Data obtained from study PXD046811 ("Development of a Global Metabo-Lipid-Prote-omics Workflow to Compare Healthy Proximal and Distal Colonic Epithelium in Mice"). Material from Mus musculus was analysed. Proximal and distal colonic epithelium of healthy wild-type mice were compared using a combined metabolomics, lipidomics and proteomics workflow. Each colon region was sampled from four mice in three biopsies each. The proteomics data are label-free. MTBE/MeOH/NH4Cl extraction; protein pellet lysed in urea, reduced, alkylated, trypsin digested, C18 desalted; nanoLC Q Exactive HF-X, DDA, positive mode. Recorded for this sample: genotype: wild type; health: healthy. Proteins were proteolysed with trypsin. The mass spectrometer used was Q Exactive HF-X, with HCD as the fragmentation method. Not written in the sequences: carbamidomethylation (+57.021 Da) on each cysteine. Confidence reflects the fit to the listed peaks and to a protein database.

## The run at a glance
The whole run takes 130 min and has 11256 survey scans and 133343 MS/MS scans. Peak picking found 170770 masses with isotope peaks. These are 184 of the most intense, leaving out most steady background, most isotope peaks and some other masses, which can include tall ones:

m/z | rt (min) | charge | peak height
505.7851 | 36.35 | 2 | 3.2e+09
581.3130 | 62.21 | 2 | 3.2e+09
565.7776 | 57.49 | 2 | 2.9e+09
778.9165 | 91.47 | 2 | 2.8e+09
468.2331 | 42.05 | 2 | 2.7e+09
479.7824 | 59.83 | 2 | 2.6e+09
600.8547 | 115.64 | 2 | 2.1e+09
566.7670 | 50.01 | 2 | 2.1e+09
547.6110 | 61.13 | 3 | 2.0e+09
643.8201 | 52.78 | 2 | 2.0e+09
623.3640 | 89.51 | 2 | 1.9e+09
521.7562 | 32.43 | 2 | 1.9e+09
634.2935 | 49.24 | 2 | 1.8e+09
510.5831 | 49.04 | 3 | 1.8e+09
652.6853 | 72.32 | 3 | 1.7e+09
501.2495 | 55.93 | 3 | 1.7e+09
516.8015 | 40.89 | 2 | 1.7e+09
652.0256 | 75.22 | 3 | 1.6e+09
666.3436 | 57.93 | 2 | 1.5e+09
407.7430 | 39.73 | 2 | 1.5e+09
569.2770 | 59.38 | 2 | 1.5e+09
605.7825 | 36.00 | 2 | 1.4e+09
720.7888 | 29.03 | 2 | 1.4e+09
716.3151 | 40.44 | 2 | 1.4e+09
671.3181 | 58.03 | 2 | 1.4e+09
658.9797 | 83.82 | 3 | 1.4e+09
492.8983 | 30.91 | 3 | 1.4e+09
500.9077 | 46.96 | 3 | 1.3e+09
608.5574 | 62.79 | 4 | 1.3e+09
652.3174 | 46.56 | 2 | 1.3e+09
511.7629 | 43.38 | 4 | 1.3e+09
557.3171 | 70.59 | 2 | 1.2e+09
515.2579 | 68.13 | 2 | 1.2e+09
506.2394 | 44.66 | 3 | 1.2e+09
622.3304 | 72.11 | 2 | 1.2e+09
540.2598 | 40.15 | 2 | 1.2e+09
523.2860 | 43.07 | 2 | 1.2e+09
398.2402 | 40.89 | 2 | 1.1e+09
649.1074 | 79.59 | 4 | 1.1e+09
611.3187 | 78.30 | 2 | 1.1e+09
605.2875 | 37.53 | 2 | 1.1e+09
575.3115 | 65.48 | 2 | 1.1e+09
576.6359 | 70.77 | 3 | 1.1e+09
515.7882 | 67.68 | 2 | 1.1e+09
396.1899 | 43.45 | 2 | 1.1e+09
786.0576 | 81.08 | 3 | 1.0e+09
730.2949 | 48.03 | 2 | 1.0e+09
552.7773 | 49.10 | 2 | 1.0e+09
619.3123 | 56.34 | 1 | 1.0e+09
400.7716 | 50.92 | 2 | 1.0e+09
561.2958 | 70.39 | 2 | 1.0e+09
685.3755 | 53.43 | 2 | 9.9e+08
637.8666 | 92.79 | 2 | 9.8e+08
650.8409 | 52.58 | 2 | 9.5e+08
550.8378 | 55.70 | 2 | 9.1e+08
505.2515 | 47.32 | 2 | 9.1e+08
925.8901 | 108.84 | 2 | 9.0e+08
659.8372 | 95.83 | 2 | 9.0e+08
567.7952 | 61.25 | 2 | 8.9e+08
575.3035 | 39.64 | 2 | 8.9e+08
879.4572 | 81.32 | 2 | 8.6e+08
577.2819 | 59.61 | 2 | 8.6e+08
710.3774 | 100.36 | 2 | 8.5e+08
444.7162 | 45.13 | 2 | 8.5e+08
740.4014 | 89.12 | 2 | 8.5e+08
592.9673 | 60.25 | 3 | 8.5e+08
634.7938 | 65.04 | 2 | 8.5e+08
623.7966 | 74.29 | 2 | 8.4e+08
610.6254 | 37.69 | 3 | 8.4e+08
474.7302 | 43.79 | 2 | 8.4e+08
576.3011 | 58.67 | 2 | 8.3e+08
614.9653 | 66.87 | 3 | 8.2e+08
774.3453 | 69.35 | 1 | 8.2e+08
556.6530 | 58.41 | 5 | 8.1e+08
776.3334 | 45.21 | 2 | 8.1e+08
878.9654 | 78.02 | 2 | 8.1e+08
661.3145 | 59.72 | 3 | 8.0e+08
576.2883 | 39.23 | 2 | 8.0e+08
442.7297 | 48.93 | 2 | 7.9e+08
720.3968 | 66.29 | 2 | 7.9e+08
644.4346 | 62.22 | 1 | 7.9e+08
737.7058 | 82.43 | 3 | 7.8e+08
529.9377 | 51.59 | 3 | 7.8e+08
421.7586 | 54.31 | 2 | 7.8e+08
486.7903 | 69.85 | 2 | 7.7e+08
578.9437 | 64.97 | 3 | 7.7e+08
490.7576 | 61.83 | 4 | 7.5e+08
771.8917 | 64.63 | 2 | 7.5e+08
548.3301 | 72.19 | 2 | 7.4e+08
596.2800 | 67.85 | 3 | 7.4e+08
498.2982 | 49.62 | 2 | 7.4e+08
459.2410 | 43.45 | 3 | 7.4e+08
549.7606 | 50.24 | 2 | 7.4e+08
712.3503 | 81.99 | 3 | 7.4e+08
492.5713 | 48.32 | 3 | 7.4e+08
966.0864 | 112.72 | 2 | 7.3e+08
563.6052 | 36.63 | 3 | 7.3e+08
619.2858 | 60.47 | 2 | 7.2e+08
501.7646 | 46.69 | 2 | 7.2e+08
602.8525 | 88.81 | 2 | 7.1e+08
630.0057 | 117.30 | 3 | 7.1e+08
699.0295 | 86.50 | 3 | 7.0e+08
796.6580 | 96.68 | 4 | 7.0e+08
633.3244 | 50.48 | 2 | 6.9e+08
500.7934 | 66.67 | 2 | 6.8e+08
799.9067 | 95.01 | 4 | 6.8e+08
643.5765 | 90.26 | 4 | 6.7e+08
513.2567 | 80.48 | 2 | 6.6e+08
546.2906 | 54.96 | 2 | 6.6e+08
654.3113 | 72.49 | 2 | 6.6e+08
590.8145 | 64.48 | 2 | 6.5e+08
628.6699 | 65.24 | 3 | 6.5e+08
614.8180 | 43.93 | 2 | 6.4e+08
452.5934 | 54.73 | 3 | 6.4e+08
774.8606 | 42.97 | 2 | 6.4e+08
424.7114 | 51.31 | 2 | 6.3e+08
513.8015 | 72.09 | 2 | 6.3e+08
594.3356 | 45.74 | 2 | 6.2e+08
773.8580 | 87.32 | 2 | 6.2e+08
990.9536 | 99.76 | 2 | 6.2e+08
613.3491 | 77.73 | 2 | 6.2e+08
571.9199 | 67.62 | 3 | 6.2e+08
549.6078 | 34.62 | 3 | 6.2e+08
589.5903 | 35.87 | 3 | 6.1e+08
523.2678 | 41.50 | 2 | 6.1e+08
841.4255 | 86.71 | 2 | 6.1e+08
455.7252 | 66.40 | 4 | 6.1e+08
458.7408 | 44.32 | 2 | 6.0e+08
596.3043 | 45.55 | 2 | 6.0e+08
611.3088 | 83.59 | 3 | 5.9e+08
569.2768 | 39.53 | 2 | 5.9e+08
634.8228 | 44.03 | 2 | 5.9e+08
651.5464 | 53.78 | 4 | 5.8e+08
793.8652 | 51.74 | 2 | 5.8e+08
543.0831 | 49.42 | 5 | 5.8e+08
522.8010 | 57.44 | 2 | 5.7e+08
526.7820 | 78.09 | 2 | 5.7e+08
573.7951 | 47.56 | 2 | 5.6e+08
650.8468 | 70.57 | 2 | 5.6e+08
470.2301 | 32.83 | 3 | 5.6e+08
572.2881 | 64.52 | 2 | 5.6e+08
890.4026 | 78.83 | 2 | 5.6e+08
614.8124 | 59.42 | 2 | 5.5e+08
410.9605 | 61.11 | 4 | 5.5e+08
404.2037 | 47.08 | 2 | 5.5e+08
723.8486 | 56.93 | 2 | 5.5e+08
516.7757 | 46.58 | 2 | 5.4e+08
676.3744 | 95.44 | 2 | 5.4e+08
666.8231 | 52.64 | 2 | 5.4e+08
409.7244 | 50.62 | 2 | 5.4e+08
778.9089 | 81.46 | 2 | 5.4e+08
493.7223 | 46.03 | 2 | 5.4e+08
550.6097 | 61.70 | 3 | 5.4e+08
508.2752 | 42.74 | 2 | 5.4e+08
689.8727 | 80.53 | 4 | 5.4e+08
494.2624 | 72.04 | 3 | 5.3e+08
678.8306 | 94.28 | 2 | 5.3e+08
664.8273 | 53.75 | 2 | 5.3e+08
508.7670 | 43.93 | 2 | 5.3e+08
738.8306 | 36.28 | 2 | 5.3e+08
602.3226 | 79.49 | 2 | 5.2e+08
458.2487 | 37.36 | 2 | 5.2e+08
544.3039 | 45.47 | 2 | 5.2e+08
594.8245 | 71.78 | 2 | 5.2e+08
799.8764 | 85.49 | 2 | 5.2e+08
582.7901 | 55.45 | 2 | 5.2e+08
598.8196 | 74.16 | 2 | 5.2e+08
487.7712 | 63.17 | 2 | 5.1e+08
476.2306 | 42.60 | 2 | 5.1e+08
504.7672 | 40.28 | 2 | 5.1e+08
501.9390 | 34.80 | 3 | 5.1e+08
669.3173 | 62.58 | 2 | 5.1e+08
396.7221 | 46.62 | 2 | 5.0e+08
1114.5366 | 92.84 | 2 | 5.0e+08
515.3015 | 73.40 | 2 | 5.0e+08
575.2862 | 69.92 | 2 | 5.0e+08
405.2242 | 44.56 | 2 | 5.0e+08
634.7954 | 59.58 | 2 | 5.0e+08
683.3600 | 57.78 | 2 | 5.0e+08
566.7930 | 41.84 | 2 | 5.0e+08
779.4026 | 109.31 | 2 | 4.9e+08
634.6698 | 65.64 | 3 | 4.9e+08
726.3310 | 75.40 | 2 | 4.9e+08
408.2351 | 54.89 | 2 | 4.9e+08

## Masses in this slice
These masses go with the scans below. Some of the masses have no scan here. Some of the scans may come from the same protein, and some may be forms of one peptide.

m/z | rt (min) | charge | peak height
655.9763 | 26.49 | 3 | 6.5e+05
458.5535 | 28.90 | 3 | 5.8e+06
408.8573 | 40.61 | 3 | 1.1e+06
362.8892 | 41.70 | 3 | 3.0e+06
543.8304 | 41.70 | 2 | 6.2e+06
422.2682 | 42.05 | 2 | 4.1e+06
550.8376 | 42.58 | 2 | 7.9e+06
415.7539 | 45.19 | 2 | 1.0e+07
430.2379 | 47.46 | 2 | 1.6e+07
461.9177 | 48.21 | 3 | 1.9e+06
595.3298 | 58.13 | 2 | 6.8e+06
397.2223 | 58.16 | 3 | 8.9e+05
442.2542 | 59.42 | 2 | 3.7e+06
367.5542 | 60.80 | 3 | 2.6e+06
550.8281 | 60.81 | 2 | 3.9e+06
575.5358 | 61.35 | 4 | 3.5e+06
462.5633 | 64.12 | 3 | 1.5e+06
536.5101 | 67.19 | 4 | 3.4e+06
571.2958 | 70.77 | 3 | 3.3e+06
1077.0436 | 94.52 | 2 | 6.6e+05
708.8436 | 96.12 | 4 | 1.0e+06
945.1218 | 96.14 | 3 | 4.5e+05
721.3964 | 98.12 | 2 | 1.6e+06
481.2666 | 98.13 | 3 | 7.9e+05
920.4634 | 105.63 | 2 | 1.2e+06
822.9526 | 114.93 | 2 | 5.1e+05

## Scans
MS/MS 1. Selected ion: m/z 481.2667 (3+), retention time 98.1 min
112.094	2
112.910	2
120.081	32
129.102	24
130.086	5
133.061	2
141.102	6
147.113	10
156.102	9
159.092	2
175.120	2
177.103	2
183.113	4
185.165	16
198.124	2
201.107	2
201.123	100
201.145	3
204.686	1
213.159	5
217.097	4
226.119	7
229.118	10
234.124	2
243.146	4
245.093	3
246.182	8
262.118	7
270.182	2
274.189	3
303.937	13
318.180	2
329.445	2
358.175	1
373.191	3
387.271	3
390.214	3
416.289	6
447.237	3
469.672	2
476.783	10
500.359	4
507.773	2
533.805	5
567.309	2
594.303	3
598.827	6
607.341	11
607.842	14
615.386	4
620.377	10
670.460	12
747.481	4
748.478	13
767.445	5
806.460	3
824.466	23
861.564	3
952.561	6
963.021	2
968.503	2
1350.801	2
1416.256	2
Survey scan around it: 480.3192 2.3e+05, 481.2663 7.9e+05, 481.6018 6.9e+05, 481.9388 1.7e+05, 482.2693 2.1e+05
Annotation: 201.123: a2; 120.081: F immonium; 129.102: y1-H2O; 824.466: y8; 185.165: int. LV-CO; 607.842: y11++ isotope; 607.341: y11++; 476.783: y9++; 147.113: y1; 229.118: b2; 620.377: y6; 246.182: y2; 262.118: int. FN; 598.827: y11-NH3++; 952.561: y9; 416.289: y4; 767.445: y7; 213.159: int. LV; 130.086: y1-NH3; 533.805: y10++; 243.146: int. NK; 447.237: int. FNKG; 390.214: int. FNK; 270.182: int. GLV; 234.124: int. FN-CO; 318.180: int. FGL; 358.175: b3-H2O
Candidate peptides: {"DIFNKGFGFGLVK": "99%"}
From: Non-selective voltage-gated ion channel VDAC2 (Vdac2, Q60930)

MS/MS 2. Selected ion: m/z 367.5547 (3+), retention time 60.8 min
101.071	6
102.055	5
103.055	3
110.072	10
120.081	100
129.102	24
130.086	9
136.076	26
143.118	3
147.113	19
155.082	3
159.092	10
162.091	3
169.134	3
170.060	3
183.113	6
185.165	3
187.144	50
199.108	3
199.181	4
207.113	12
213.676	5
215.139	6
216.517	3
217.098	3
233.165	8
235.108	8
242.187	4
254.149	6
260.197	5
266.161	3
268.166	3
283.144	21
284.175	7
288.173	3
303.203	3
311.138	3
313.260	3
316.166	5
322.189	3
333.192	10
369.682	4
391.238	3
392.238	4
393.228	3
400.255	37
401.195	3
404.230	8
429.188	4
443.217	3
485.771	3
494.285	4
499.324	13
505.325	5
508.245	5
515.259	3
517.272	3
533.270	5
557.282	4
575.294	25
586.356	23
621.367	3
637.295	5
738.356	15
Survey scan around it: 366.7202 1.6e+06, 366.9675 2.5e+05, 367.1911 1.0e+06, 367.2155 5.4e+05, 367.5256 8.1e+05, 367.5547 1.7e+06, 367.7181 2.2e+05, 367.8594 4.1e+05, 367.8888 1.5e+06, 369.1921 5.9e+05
Annotation: 129.102: y1-H2O; 147.113: y1; 333.192: y2; 159.092: W immonium; 130.086: y1-NH3; 404.230: y3; 533.270: y4; 102.055: E immonium; 316.166: y2-NH3; 242.187: b2; 494.285: y8++; 515.259: y4-H2O; 169.134: b3-H2O++; 485.771: y8-NH3++
Candidate peptides: {"LKLVNEAWK": "90%"}
From: Transcription factor A, mitochondrial (Tfam, P40630)

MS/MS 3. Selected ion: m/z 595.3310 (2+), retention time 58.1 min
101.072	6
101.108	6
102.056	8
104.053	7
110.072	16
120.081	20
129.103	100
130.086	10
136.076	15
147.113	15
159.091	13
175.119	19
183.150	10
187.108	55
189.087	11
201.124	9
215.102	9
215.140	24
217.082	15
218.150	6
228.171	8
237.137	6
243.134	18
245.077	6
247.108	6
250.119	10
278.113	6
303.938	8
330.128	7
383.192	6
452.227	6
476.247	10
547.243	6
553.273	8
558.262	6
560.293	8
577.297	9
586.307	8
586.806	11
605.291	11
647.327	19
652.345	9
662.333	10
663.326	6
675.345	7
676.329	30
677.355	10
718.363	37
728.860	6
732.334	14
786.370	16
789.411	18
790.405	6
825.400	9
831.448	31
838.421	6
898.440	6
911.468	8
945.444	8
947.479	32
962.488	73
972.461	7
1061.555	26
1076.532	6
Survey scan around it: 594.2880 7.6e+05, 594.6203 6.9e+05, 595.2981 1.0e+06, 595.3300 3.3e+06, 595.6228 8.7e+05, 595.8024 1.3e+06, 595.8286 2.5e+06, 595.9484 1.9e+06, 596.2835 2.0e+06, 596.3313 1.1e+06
Annotation: 962.488: y8; 718.363: y6; 831.448: y7; 1061.555: y9; 175.119: y1; 647.327: y5; 159.091: W immonium; 228.171: b2; 560.293: y4; 104.053: M immonium; 101.072: Q immonium; 101.108: a1
Candidate peptides: {"KVMLASWAQR": "99%"}
From: Ribosyldihydronicotinamide dehydrogenase [quinone] (Nqo2, Q9JI75)
Apparently also in the isolation window: RPFSEDVNWGYEKR, charge 3, m/z 594.96; its peaks: 652.345: y5; 732.334: b6; 838.421: y6; 945.444: b8

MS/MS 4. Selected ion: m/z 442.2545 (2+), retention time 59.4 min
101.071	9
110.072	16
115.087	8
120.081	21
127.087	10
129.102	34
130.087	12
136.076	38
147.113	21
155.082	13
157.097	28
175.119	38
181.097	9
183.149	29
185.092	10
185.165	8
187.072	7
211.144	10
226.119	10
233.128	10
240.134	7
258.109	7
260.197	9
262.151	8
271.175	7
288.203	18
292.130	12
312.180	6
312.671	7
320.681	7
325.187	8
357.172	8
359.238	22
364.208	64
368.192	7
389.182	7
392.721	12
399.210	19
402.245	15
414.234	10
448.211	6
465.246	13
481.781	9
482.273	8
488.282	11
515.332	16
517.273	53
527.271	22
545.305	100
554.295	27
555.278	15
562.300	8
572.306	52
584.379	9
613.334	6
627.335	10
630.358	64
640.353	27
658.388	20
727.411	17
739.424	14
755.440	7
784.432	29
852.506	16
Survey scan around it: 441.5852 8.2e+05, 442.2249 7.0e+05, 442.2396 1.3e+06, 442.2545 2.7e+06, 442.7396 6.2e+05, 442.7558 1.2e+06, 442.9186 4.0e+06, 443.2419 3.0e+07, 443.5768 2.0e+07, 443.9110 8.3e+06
Annotation: 364.208: y6++; 630.358: y5; 517.273: y4; 175.119: y1; 129.102: a2; 784.432: y7; 157.097: b2; 727.411: y6; 402.245: y3; 392.721: y7++; 613.334: y5-NH3
Candidate peptides: {"VGPLDLNR": "98%"}
From: Epididymis-specific alpha-mannosidase (Man2b2, O54782)
Apparently also in the isolation window: KLENSPLGEALR, charge 3, m/z 442.92; its peaks: 288.203: y2; 359.238: y3; 488.282: y4; 545.305: y5; 572.306: b5; 658.388: y6; 755.440: y7

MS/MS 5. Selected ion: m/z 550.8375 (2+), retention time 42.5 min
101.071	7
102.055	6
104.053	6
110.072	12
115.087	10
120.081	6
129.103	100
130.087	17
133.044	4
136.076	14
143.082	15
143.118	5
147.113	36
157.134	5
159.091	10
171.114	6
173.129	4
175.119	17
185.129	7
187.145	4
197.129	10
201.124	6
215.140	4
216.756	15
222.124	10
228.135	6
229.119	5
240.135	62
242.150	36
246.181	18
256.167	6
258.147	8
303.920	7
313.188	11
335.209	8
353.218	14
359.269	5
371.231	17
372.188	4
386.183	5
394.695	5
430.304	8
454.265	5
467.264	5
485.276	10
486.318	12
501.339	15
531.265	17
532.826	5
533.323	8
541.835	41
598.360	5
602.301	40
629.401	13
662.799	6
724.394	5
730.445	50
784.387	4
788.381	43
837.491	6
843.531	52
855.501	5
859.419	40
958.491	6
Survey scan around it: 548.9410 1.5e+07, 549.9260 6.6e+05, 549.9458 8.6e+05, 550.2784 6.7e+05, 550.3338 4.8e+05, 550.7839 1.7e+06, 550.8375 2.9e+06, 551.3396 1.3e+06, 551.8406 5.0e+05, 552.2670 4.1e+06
Annotation: 129.103: y1-H2O; 240.135: b2-H2O; 843.531: y8; 730.445: y7; 541.835: p-H2O++; 147.113: y1; 246.181: y2; 371.231: b3; 130.087: y1-NH3; 501.339: y5; 143.082: int. AA; 353.218: b3-H2O; 629.401: y6; 486.318: y9++; 197.129: int. LT-H2O; 115.087: int. AA-CO; 258.147: b2; 430.304: y4; 185.129: int. AI; 101.071: Q immonium; 102.055: a1; 256.167: int. AAI; 837.491: b8-H2O; 359.269: y3; 454.265: b4-H2O; 855.501: b8; 724.394: b7-H2O; 157.134: int. AI-CO; 187.145: int. LT-CO; 215.140: int. LT; 372.188: int. TQAA
Candidate peptides: {"EKLTQAAIVK": "99%"}
From: Peptidyl-prolyl cis-trans isomerase FKBP5 (Fkbp5, Q64378)

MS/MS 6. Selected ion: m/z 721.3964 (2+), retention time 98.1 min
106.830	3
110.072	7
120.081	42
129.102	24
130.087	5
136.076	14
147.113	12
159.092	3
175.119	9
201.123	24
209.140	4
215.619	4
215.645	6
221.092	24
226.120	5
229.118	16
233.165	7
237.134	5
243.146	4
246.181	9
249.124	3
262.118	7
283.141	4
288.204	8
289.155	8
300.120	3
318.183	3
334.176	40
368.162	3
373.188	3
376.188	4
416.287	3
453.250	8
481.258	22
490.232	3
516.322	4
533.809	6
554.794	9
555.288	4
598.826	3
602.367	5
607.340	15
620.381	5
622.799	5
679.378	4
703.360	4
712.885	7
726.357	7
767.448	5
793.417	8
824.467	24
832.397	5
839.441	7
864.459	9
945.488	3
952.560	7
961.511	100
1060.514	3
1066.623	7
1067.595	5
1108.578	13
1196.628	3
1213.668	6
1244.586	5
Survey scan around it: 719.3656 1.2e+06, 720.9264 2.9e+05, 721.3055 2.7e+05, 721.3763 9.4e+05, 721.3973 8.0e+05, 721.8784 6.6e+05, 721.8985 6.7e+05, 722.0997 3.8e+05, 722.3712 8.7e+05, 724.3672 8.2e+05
Same neutral mass as scan 1, at another charge and at about the same time. Shared peaks include that scan's y2, y4, y6, y7, y8, y9, y10++ and y11++.
Annotation: 120.081: F immonium; 824.467: y8; 129.102: y1-H2O; 201.123: a2; 229.118: b2; 607.340: y11++; 147.113: y1; 246.181: y2; 712.885: p-NH3++; 1066.623: y10; 952.560: y9; 262.118: int. GFG; 1213.668: y11; 533.809: y10++; 620.381: y6; 130.087: y1-NH3; 767.448: y7; 376.188: b3; 416.287: y4; 1196.628: b11; 490.232: b4; 318.183: int. FGL; 598.826: y11-NH3++
Candidate peptides: {"DIFNKGFGFGLVK": "99%"}
From: Non-selective voltage-gated ion channel VDAC2 (Vdac2, Q60930)

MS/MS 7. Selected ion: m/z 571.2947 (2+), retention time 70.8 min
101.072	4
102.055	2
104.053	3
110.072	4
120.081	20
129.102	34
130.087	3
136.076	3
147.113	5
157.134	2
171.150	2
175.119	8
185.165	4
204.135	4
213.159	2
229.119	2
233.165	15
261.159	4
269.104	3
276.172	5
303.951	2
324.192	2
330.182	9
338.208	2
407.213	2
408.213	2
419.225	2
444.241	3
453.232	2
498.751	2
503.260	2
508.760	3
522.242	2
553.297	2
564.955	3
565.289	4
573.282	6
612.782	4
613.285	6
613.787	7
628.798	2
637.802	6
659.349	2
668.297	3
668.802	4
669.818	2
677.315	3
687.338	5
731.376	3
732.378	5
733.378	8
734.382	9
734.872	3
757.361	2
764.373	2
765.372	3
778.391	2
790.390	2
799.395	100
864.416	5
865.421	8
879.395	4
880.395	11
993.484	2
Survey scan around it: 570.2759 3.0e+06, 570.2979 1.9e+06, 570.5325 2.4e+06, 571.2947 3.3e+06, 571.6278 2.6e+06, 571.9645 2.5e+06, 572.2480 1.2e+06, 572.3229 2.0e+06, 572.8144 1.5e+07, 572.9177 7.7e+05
Annotation: none made
Candidate peptides: not identified

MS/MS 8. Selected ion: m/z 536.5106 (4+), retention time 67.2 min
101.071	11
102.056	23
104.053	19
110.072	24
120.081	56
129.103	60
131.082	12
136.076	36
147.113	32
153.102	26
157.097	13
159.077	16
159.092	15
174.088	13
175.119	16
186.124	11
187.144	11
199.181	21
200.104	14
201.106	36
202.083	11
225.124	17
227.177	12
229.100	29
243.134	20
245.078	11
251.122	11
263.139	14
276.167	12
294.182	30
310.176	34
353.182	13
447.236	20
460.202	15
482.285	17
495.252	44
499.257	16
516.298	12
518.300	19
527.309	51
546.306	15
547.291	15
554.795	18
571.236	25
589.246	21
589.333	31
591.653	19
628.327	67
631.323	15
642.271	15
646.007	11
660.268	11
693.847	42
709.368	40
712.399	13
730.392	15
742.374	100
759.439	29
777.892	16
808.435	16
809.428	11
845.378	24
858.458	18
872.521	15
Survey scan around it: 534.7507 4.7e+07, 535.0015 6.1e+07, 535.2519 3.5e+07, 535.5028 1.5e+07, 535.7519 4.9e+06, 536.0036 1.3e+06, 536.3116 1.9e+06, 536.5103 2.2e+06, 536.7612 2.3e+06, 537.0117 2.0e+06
Annotation: 742.374: y12++; 628.327: y10++; 129.103: a2; 120.081: F immonium; 495.252: y12+++; 693.847: y11++; 709.368: y5; 136.076: Y immonium; 201.106: int. PM-CO; 310.176: y2; 147.113: y1; 229.100: int. PM; 571.236: b6-H2O; 110.072: H immonium; 102.056: E immonium; 589.246: b6; 447.236: y3; 104.053: M immonium; 554.795: y9++; 159.077: int. GT; 808.435: y6; 777.892: y13++; 546.306: y4; 642.271: b7-H2O; 460.202: b5; 263.139: int. VY; 157.097: b2; 131.082: int. GT-CO; 245.078: int. DE
Candidate peptides: {"VGTSDEAPMFGDKVYVHYK": "99%"}
From: Peptidyl-prolyl cis-trans isomerase FKBP5 (Fkbp5, Q64378)

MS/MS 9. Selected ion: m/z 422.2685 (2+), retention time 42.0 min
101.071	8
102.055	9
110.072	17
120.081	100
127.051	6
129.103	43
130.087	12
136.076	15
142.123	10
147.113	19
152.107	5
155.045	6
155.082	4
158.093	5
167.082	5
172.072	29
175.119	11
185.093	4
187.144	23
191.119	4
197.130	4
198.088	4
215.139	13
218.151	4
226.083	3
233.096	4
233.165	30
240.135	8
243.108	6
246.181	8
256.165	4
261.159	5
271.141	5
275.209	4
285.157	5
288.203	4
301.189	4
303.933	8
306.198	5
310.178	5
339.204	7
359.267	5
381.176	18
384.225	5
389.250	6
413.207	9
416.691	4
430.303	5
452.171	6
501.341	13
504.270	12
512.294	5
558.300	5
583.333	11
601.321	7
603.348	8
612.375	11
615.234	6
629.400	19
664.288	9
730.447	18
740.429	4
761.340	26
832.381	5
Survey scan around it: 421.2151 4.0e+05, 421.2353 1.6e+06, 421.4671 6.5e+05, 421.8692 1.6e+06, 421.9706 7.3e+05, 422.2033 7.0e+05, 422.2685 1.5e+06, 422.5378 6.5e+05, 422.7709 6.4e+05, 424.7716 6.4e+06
Against scan 5, this peptide measures about 257.14 Da lighter. The peaks in common include scan 5's y1, y2, y3, y4, y5, y6 and y7.
Annotation: 129.103: y1-H2O; 187.144: a2; 147.113: y1; 629.400: y6; 730.447: y7; 215.139: b2; 501.341: y5; 130.087: y1-NH3; 612.375: y6-NH3; 246.181: y2; 101.071: Q immonium; 384.225: int. QAAI; 271.141: int. QAA; 430.303: y4; 359.267: y3; 197.130: b2-H2O; 256.165: int. AAI
Candidate peptides: {"LTQAAIVK": "99%"}
From: Peptidyl-prolyl cis-trans isomerase FKBP5 (Fkbp5, Q64378)

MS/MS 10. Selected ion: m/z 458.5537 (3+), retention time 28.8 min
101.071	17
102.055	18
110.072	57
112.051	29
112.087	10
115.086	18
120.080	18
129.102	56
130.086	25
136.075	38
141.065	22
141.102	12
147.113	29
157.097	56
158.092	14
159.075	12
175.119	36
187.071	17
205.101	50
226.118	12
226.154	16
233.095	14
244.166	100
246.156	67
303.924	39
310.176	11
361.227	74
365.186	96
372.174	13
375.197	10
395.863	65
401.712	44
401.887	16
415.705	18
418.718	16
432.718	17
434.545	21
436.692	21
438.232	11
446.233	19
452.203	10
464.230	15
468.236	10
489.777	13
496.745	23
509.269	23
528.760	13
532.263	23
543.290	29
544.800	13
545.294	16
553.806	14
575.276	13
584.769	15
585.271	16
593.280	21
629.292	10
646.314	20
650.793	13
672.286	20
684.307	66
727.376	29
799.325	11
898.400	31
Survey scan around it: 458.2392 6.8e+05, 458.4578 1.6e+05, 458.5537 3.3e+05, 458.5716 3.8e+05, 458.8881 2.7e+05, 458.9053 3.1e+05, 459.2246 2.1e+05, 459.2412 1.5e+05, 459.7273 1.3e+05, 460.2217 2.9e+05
Annotation: 244.166: y2; 129.102: y1-H2O; 205.101: a2; 147.113: y1; 130.086: y1-NH3; 415.705: y7++; 226.154: y2-H2O; 464.230: y8++; 233.095: b2; 112.087: R-NH3 immonium
Candidate peptides: {"TMVDPNSRNDPK": "90%"}
From: Alpha-parvin (Parva, Q9EPC1)

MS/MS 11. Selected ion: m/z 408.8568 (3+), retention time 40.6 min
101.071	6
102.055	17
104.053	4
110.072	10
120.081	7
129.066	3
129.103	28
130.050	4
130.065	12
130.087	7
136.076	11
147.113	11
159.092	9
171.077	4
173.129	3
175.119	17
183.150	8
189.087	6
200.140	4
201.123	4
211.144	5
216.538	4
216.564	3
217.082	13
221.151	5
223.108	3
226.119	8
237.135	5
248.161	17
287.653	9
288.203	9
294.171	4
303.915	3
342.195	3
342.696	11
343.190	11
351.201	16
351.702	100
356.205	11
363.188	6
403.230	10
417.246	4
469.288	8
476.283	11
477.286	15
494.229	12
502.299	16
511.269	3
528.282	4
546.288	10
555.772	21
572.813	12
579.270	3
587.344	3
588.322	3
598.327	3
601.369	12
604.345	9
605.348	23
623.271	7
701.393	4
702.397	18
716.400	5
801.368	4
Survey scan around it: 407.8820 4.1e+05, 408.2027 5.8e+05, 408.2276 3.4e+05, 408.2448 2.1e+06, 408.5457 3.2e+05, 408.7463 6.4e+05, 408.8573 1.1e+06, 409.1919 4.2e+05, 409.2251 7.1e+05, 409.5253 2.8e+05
Annotation: 129.103: y1-H2O; 248.161: y2; 102.055: E immonium; 494.229: y4; 147.113: y1; 159.092: W immonium; 130.087: y1-NH3; 623.271: y5; 363.188: y3; 104.053: M immonium; 200.140: b2
Candidate peptides: {"AKESWEMDTK": "90%"}
From: Peptidyl-prolyl cis-trans isomerase FKBP5 (Fkbp5, Q64378)
Apparently also in the isolation window: TDVVIDR, charge 2, m/z 409.23; its peaks: 175.119: y1; 217.082: b2; 403.230: y3; 502.299: y4; 601.369: y5; 716.400: y6

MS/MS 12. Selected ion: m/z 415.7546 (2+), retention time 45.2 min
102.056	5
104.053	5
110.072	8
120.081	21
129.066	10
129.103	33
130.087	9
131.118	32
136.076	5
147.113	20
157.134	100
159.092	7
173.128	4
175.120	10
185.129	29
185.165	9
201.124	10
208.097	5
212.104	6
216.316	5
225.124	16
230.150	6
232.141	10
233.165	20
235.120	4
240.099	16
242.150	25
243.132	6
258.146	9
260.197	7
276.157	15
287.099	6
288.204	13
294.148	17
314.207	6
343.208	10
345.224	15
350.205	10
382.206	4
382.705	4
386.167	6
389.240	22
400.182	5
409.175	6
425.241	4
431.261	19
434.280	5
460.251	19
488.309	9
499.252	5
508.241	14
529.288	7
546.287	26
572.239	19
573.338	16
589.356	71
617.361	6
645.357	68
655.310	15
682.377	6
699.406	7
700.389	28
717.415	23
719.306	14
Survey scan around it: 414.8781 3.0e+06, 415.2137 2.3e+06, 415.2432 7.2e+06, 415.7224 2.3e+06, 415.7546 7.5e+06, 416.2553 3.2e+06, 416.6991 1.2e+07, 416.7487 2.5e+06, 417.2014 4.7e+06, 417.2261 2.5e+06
Annotation: 589.356: y5; 129.103: y1-H2O; 700.389: y6-NH3; 242.150: b2; 717.415: y6; 389.240: y3; 147.113: y1; 225.124: b2-NH3; 276.157: y2; 350.205: y6-H2O++; 488.309: y4; 258.146: y2-H2O; 130.087: y1-NH3; 699.406: y6-H2O; 314.207: int. TVL; 102.056: E immonium; 425.241: b4-NH3
Candidate peptides: {"LQTVLEK": "99%"}
From: Alpha-parvin (Parva, Q9EPC1)

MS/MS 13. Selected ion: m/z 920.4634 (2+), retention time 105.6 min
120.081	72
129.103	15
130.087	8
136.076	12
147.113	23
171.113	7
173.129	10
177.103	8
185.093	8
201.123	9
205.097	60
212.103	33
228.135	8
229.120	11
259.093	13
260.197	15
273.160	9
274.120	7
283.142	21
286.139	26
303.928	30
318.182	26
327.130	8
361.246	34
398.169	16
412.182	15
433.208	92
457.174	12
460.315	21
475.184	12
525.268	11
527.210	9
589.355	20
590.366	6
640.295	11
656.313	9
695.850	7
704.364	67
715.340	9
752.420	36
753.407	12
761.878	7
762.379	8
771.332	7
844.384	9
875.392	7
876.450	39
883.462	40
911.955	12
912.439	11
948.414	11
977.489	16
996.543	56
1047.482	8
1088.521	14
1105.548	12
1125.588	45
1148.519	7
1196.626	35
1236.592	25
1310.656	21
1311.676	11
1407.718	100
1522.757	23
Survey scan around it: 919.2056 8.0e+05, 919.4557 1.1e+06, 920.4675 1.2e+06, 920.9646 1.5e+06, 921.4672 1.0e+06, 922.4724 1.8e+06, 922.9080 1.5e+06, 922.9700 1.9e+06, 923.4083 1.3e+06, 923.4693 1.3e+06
Annotation: 1407.718: y12; 433.208: b4; 120.081: F immonium; 704.364: y12++; 205.097: b2; 996.543: y8; 1125.588: y9; 883.462: y7; 752.420: y6; 1196.626: y10; 361.246: y3; 212.103: int. PN; 286.139: int. GID; 318.182: b3; 1522.757: y13; 147.113: y1; 283.142: int. PNA; 1310.656: y11; 460.315: y4; 589.355: y5; 398.169: int. DPNA; 129.103: y1-H2O; 412.182: int. PNAE; 260.197: y2; 911.955: p-NH3++; 136.076: Y immonium; 525.268: int. PNAEL; 229.120: int. ID; 173.129: int. VT-CO; 715.340: b7; 844.384: b8; 201.123: int. VT; 130.087: y1-NH3; 327.130: int. DPN; 177.103: a2; 762.379: y13++ isotope; 761.878: y13++; 171.113: int. GI; 695.850: y12-NH3++
Candidate peptides: {"FGIDPNAELMYEVTLK": "99%"}
From: Peptidyl-prolyl cis-trans isomerase FKBP5 (Fkbp5, Q64378)

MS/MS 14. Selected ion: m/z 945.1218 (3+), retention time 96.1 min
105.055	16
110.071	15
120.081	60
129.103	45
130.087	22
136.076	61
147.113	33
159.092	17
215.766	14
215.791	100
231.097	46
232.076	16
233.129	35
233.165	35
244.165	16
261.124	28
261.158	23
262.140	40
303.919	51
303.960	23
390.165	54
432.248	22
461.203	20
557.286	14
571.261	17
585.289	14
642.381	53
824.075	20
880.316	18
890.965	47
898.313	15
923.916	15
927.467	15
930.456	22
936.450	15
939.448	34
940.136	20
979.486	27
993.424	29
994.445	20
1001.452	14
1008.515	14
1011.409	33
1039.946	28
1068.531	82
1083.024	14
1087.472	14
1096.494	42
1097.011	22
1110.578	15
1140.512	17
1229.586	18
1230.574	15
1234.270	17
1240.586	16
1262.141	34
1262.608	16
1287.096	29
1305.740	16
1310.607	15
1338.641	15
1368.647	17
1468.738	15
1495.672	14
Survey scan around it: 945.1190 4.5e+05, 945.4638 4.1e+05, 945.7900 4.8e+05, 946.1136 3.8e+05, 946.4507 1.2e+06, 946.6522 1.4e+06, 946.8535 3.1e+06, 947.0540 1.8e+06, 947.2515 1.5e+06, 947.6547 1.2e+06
Annotation: none made
Candidate peptides: not identified

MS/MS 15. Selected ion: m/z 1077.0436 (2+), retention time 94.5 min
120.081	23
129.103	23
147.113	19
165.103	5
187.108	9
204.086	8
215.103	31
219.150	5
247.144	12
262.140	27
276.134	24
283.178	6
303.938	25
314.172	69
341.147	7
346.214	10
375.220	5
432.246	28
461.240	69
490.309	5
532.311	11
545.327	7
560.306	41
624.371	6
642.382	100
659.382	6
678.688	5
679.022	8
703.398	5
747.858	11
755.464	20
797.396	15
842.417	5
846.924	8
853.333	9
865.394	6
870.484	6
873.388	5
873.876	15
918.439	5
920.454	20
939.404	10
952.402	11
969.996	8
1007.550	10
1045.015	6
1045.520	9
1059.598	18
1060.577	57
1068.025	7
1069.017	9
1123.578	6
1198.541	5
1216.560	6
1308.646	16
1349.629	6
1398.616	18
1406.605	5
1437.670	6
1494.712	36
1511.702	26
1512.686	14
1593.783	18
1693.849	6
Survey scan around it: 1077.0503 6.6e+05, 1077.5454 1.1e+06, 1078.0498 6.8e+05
Annotation: 642.382: y6; 314.172: b3; 461.240: b4; 560.306: b5; 1494.712: y14; 215.103: b2; 432.246: y4; 262.140: y2; 1511.702: b14; 129.103: y1-H2O; 120.081: F immonium; 755.464: y7; 920.454: y17++; 147.113: y1; 1398.616: b13; 1593.783: y15; 1308.646: y12; 797.396: y15++; 247.144: int. VF; 532.311: a5; 747.858: y14++; 346.214: int. VVF; 1007.550: y9; 187.108: a2; 846.924: y16++; 969.996: y18++; 1068.025: p-H2O++; 545.327: y5; 624.371: y6-H2O; 659.382: b6; 870.484: y8; 1437.670: y13; 219.150: int. VF-CO; 375.220: y3
Candidate peptides: {"DVVFVVGEGEDHDIPIGIDK": "99%"}
From: Peptidyl-prolyl cis-trans isomerase FKBP5 (Fkbp5, Q64378)

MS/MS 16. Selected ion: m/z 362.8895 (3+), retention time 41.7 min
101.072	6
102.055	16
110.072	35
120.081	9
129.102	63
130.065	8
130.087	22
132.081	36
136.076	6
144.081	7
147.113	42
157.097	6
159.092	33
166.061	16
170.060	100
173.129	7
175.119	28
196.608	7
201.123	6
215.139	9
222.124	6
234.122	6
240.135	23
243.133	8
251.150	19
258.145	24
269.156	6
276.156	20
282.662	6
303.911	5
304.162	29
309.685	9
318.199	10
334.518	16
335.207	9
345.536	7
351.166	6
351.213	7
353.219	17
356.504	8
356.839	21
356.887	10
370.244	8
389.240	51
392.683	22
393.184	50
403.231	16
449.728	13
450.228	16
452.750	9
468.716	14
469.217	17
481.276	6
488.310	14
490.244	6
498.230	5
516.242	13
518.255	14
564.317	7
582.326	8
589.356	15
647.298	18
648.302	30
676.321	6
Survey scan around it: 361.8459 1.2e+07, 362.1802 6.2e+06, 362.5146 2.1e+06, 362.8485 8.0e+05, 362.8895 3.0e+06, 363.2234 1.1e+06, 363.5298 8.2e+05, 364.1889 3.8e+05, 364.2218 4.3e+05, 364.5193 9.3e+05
Against scan 12, the neutral mass is about 256.15 Da heavier. Shared peaks include scan 12's y1, y2, y3, y4 and y5.
Annotation: 129.102: y1-H2O; 389.240: y3; 147.113: y1; 258.145: y2-H2O; 240.135: b2-NH3; 130.087: y1-NH3; 276.156: y2; 353.219: b3-NH3; 102.055: E immonium; 589.356: y5; 488.310: y4; 356.887: p-H2O+++; 370.244: b3; 582.326: b5-NH3; 481.276: b4-NH3; 101.072: a1
Candidate peptides: {"QKLQTVLEK": "99%"}
From: Alpha-parvin (Parva, Q9EPC1)

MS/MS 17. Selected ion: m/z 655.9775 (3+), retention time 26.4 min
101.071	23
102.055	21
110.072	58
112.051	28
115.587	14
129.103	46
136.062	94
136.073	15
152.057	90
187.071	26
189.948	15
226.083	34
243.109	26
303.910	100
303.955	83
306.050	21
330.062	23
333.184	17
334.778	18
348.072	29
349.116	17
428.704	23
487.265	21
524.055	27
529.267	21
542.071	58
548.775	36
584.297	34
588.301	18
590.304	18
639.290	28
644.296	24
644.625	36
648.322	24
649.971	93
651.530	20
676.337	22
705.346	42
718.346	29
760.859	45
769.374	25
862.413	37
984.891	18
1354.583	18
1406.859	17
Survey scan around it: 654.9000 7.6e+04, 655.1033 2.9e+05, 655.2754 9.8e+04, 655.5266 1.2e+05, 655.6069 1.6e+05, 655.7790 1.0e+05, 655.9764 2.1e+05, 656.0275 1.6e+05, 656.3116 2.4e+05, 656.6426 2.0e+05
Annotation: 649.971: p-H2O+++; 110.072: H immonium; 760.859: y13-NH3++; 705.346: y12++; 862.413: y15++; 548.775: y9++; 226.083: b2-NH3; 584.297: y10++; 718.346: y6; 243.109: b2; 769.374: y13++; 648.322: y11++; 101.071: a1; 102.055: E immonium; 333.184: y3
Candidate peptides: {"QNGEQNQALQHQQETGR": "98%"}
From: Envoplakin (Evpl, Q9D952)

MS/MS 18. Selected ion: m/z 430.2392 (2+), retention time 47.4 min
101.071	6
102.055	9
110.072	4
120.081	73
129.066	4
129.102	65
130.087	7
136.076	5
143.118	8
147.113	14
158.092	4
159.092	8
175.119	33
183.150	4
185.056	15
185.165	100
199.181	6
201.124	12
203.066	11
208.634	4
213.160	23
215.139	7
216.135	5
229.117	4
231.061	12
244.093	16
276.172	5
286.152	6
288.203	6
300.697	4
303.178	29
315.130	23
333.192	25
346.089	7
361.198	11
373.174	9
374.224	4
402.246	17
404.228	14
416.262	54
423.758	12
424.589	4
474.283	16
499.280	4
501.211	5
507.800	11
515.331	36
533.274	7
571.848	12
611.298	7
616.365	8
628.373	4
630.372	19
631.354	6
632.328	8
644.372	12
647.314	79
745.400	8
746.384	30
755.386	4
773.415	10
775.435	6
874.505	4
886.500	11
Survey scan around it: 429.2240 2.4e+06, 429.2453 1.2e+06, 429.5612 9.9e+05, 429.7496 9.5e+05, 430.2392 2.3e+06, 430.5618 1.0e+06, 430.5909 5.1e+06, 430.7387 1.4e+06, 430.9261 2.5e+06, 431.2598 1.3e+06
Relative to scan 2, this peptide measures about 241.18 Da lighter. Shared peaks include that scan's y1, y2, y3 and y4.
Annotation: 185.165: a2; 647.314: y5; 129.102: y1-H2O; 746.384: y6; 333.192: y2; 315.130: int. NEA; 213.160: b2; 147.113: y1; 404.228: y3; 102.055: E immonium; 159.092: W immonium; 533.274: y4; 130.087: y1-NH3; 501.211: int. NEAW
Candidate peptides: {"LVNEAWK": "99%"}
From: Transcription factor A, mitochondrial (Tfam, P40630)

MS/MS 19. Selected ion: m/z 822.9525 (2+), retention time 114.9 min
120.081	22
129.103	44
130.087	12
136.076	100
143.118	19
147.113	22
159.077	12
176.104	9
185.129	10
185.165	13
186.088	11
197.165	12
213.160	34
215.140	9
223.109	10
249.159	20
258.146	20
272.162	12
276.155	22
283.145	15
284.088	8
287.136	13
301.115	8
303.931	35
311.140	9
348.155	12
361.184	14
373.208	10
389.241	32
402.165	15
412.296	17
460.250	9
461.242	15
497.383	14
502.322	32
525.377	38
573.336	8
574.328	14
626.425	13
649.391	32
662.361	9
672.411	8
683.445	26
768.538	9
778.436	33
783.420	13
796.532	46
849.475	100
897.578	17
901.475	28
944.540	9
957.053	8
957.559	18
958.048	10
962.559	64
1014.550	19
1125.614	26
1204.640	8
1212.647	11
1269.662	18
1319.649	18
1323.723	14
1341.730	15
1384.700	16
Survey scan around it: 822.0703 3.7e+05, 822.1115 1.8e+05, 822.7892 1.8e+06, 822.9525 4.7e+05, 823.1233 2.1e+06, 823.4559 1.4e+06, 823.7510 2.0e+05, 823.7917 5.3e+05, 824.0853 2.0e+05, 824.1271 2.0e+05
Annotation: 213.160: b2; 901.475: y8; 1014.550: y9; 1319.649: y11; 1341.730: b12; 361.184: y3; 1323.723: b12-H2O; 287.136: y2-NH3; 185.165: a2; 460.250: y4; 1204.640: y10; 573.336: y5; 672.411: y6
Candidate peptides: {"VLIDW[Trp->Kynurenin]INDVLVGER": "90%"}
From: Alpha-parvin (Parva, Q9EPC1)

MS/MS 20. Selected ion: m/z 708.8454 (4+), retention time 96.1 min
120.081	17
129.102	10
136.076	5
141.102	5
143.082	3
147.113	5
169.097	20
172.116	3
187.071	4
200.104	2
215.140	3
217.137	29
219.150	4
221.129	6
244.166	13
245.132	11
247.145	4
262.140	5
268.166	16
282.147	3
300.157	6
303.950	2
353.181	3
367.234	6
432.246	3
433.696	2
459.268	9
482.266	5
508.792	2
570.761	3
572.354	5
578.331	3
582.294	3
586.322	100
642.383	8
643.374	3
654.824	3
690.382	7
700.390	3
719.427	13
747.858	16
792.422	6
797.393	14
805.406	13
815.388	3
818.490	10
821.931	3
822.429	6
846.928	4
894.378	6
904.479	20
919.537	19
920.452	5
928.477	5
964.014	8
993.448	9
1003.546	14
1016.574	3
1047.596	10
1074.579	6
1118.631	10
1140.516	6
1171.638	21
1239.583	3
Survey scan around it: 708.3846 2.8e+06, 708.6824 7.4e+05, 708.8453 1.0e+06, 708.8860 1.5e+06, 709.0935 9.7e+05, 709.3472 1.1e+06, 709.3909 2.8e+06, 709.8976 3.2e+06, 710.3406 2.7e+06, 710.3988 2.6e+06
Relative to scan 15, this peptide measures about 679.28 Da heavier. The peaks in common include that scan's y1, y2, y4, y6, y14++, y15++ and y16++. Moved by the same mass: that scan's b2 to 894.378 (b7 here), b3 to 993.448 (b8 here), b4 to 1140.516 (b9 here), b5 to 1239.583 (b10 here).
Annotation: 120.081: F immonium; 747.858: y14++; 797.393: y15++; 129.102: y1-H2O; 993.448: b8; 642.383: y6; 894.378: b7; 221.129: a2; 1140.516: b9; 262.140: y2; 147.113: y1; 846.928: y16++; 432.246: y4; 654.824: y12++; 570.761: b9++; 1239.583: b10
Candidate peptides: {"TFDCRDVVFVVGEGEDHDIPIGIDK": "90%"}
From: Peptidyl-prolyl cis-trans isomerase FKBP5 (Fkbp5, Q64378)
Apparently also in the isolation window: MIPAVVDGEFLPK, charge 2, m/z 708.38; its peaks: 244.166: y2; 245.132: b2; 690.382: y6; 805.406: y7; 904.479: y8; 1003.546: y9; 1074.579: y10; 1171.638: y11

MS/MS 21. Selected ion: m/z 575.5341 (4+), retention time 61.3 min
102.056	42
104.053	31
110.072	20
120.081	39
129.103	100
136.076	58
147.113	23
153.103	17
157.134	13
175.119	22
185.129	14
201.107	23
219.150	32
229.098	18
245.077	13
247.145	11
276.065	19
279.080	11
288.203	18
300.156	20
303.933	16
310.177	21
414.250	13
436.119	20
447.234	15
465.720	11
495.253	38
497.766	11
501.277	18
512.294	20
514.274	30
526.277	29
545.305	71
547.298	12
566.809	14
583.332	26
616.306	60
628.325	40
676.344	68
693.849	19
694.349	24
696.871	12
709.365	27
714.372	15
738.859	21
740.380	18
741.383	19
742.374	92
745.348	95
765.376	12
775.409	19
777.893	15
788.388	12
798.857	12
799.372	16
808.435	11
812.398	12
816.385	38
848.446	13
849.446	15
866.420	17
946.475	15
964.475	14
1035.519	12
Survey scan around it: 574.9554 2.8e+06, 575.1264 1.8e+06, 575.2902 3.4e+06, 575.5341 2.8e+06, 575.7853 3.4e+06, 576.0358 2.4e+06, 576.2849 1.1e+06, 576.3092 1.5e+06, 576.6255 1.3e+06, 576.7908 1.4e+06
Compared with scan 8, the neutral mass is about 156.09 Da heavier. The peaks in common include scan 8's y3, y5, y6, y10++, y11++, y12++, y12+++ and y13++. Moved by the same mass: scan 8's b5 to 616.306 (b6 here), b6 to 745.348 (b7 here).
Annotation: 129.103: y1-H2O; 745.348: b7; 742.374: y12++; 616.306: b6; 136.076: Y immonium; 102.056: E immonium; 628.325: y10++; 120.081: F immonium; 816.385: b8; 495.253: y12+++; 104.053: M immonium; 709.365: y5; 694.349: y11++ isotope; 147.113: y1; 310.177: y2; 110.072: H immonium; 693.849: y11++; 501.277: b5; 777.893: y13++; 447.234: y3; 245.077: int. DE; 414.250: b4; 788.388: a8; 808.435: y6
Candidate peptides: {"RVGTSDEAPMFGDKVYVHYK": "99%"}
From: Peptidyl-prolyl cis-trans isomerase FKBP5 (Fkbp5, Q64378)

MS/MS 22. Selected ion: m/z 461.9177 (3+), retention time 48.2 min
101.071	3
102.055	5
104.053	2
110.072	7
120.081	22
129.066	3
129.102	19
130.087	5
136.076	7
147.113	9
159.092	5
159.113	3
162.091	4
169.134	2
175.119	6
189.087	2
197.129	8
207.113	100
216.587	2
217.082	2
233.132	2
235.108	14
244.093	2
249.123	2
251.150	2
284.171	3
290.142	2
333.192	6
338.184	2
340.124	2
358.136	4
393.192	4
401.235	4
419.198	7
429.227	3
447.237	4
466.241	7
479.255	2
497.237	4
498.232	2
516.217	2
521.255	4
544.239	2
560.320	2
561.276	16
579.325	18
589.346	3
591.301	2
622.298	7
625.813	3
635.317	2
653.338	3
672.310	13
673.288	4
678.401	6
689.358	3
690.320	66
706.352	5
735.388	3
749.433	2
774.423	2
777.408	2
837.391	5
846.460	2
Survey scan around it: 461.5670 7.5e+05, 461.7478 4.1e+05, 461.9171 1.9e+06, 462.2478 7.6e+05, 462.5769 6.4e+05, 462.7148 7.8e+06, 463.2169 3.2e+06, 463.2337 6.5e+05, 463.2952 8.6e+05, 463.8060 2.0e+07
Annotation: 579.325: y4; 136.076: Y immonium; 466.241: y3; 175.119: y1; 678.401: y5; 706.352: b7; 101.071: Q immonium; 749.433: y6; 338.184: y2; 635.317: b6
Candidate peptides: {"GGKYTQAVIQYR": "90%"}
From: Peptidyl-prolyl cis-trans isomerase FKBP5 (Fkbp5, Q64378)
Apparently also in the isolation window: SFENNWK, charge 2, m/z 462.71; its peaks: 147.113: y1; 235.108: b2; 333.192: y2; 447.237: y3; 561.276: y4; 690.320: y5; 837.391: y6

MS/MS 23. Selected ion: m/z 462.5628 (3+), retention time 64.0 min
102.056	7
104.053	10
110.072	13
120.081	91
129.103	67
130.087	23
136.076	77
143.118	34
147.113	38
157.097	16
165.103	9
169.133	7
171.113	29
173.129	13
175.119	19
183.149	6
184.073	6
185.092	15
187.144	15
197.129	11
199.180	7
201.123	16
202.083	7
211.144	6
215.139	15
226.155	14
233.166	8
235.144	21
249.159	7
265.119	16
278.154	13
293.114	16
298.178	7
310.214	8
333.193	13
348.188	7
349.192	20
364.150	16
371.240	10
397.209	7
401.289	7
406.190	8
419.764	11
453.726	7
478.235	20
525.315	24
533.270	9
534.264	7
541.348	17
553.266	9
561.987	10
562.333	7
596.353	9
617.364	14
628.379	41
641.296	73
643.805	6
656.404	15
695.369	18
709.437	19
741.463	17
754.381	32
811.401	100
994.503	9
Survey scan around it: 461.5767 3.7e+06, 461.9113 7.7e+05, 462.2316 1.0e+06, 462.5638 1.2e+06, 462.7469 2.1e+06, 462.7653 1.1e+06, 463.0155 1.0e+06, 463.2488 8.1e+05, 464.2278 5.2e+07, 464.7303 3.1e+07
Annotation: 120.081: F immonium; 136.076: Y immonium; 129.103: y1-H2O; 147.113: y1; 130.087: y1-NH3; 235.144: a2; 364.150: int. YEA; 333.193: y2; 994.503: y8; 533.270: y4; 553.266: y9-H2O++; 102.056: E immonium; 453.726: b8-H2O++; 643.805: y10++
Candidate peptides: {"VYEADFKAEWK": "99%"}
From: Transcription factor A, mitochondrial (Tfam, P40630)
Apparently also in the isolation window: LGIYEAMK, charge 2, m/z 462.75; its peaks: 171.113: b2; 278.154: y2; 349.192: y3; 478.235: y4; 641.296: y5; 754.381: y6; 811.401: y7

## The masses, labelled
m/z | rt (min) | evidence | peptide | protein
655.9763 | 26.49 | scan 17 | QNGEQNQALQHQQETGR | Evpl
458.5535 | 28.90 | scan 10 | TMVDPNSRNDPK | Parva
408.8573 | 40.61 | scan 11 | AKESWEMDTK | Fkbp5
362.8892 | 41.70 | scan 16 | QKLQTVLEK | Parva
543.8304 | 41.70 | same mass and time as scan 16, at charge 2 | QKLQTVLEK | Parva
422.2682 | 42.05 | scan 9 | LTQAAIVK | Fkbp5
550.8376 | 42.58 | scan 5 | EKLTQAAIVK | Fkbp5
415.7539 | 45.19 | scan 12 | LQTVLEK | Parva
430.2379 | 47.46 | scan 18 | LVNEAWK | Tfam
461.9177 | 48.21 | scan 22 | GGKYTQAVIQYR | Fkbp5
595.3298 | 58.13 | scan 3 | KVMLASWAQR | Nqo2
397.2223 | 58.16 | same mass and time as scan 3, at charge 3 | KVMLASWAQR | Nqo2
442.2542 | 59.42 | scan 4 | VGPLDLNR | Man2b2
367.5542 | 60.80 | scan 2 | LKLVNEAWK | Tfam
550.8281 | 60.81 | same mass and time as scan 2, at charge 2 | LKLVNEAWK | Tfam
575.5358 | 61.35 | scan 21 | RVGTSDEAPMFGDKVYVHYK | Fkbp5
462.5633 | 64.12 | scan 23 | VYEADFKAEWK | Tfam
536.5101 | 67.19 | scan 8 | VGTSDEAPMFGDKVYVHYK | Fkbp5
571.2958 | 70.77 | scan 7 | not assigned | -
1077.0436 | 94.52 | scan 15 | DVVFVVGEGEDHDIPIGIDK | Fkbp5
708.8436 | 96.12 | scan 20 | TFDCRDVVFVVGEGEDHDIPIGIDK | Fkbp5
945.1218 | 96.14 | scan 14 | not assigned | -
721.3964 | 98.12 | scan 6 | DIFNKGFGFGLVK | Vdac2
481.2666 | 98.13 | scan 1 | DIFNKGFGFGLVK | Vdac2
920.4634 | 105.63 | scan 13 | FGIDPNAELMYEVTLK | Fkbp5
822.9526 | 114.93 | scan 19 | VLIDW[Trp->Kynurenin]INDVLVGER | Parva

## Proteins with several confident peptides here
- Scans 2, 18 and 23: 3 peptides of Transcription factor A, mitochondrial (Tfam, P40630). These scans cover residues 97-107 and 181-189 of its 243 residues.
- Scans 5, 8, 9, 11, 13, 15, 20, 21 and 22: 9 peptides of Peptidyl-prolyl cis-trans isomerase FKBP5 (Fkbp5, Q64378). These scans cover residues 39-58, 180-204, 233-248, 253-272 and 281-292 of its 456 residues.
- Scans 10, 12, 16 and 19: 4 peptides of Alpha-parvin (Parva, Q9EPC1). These scans cover residues 82-93, 100-113 and 155-163 of its 372 residues.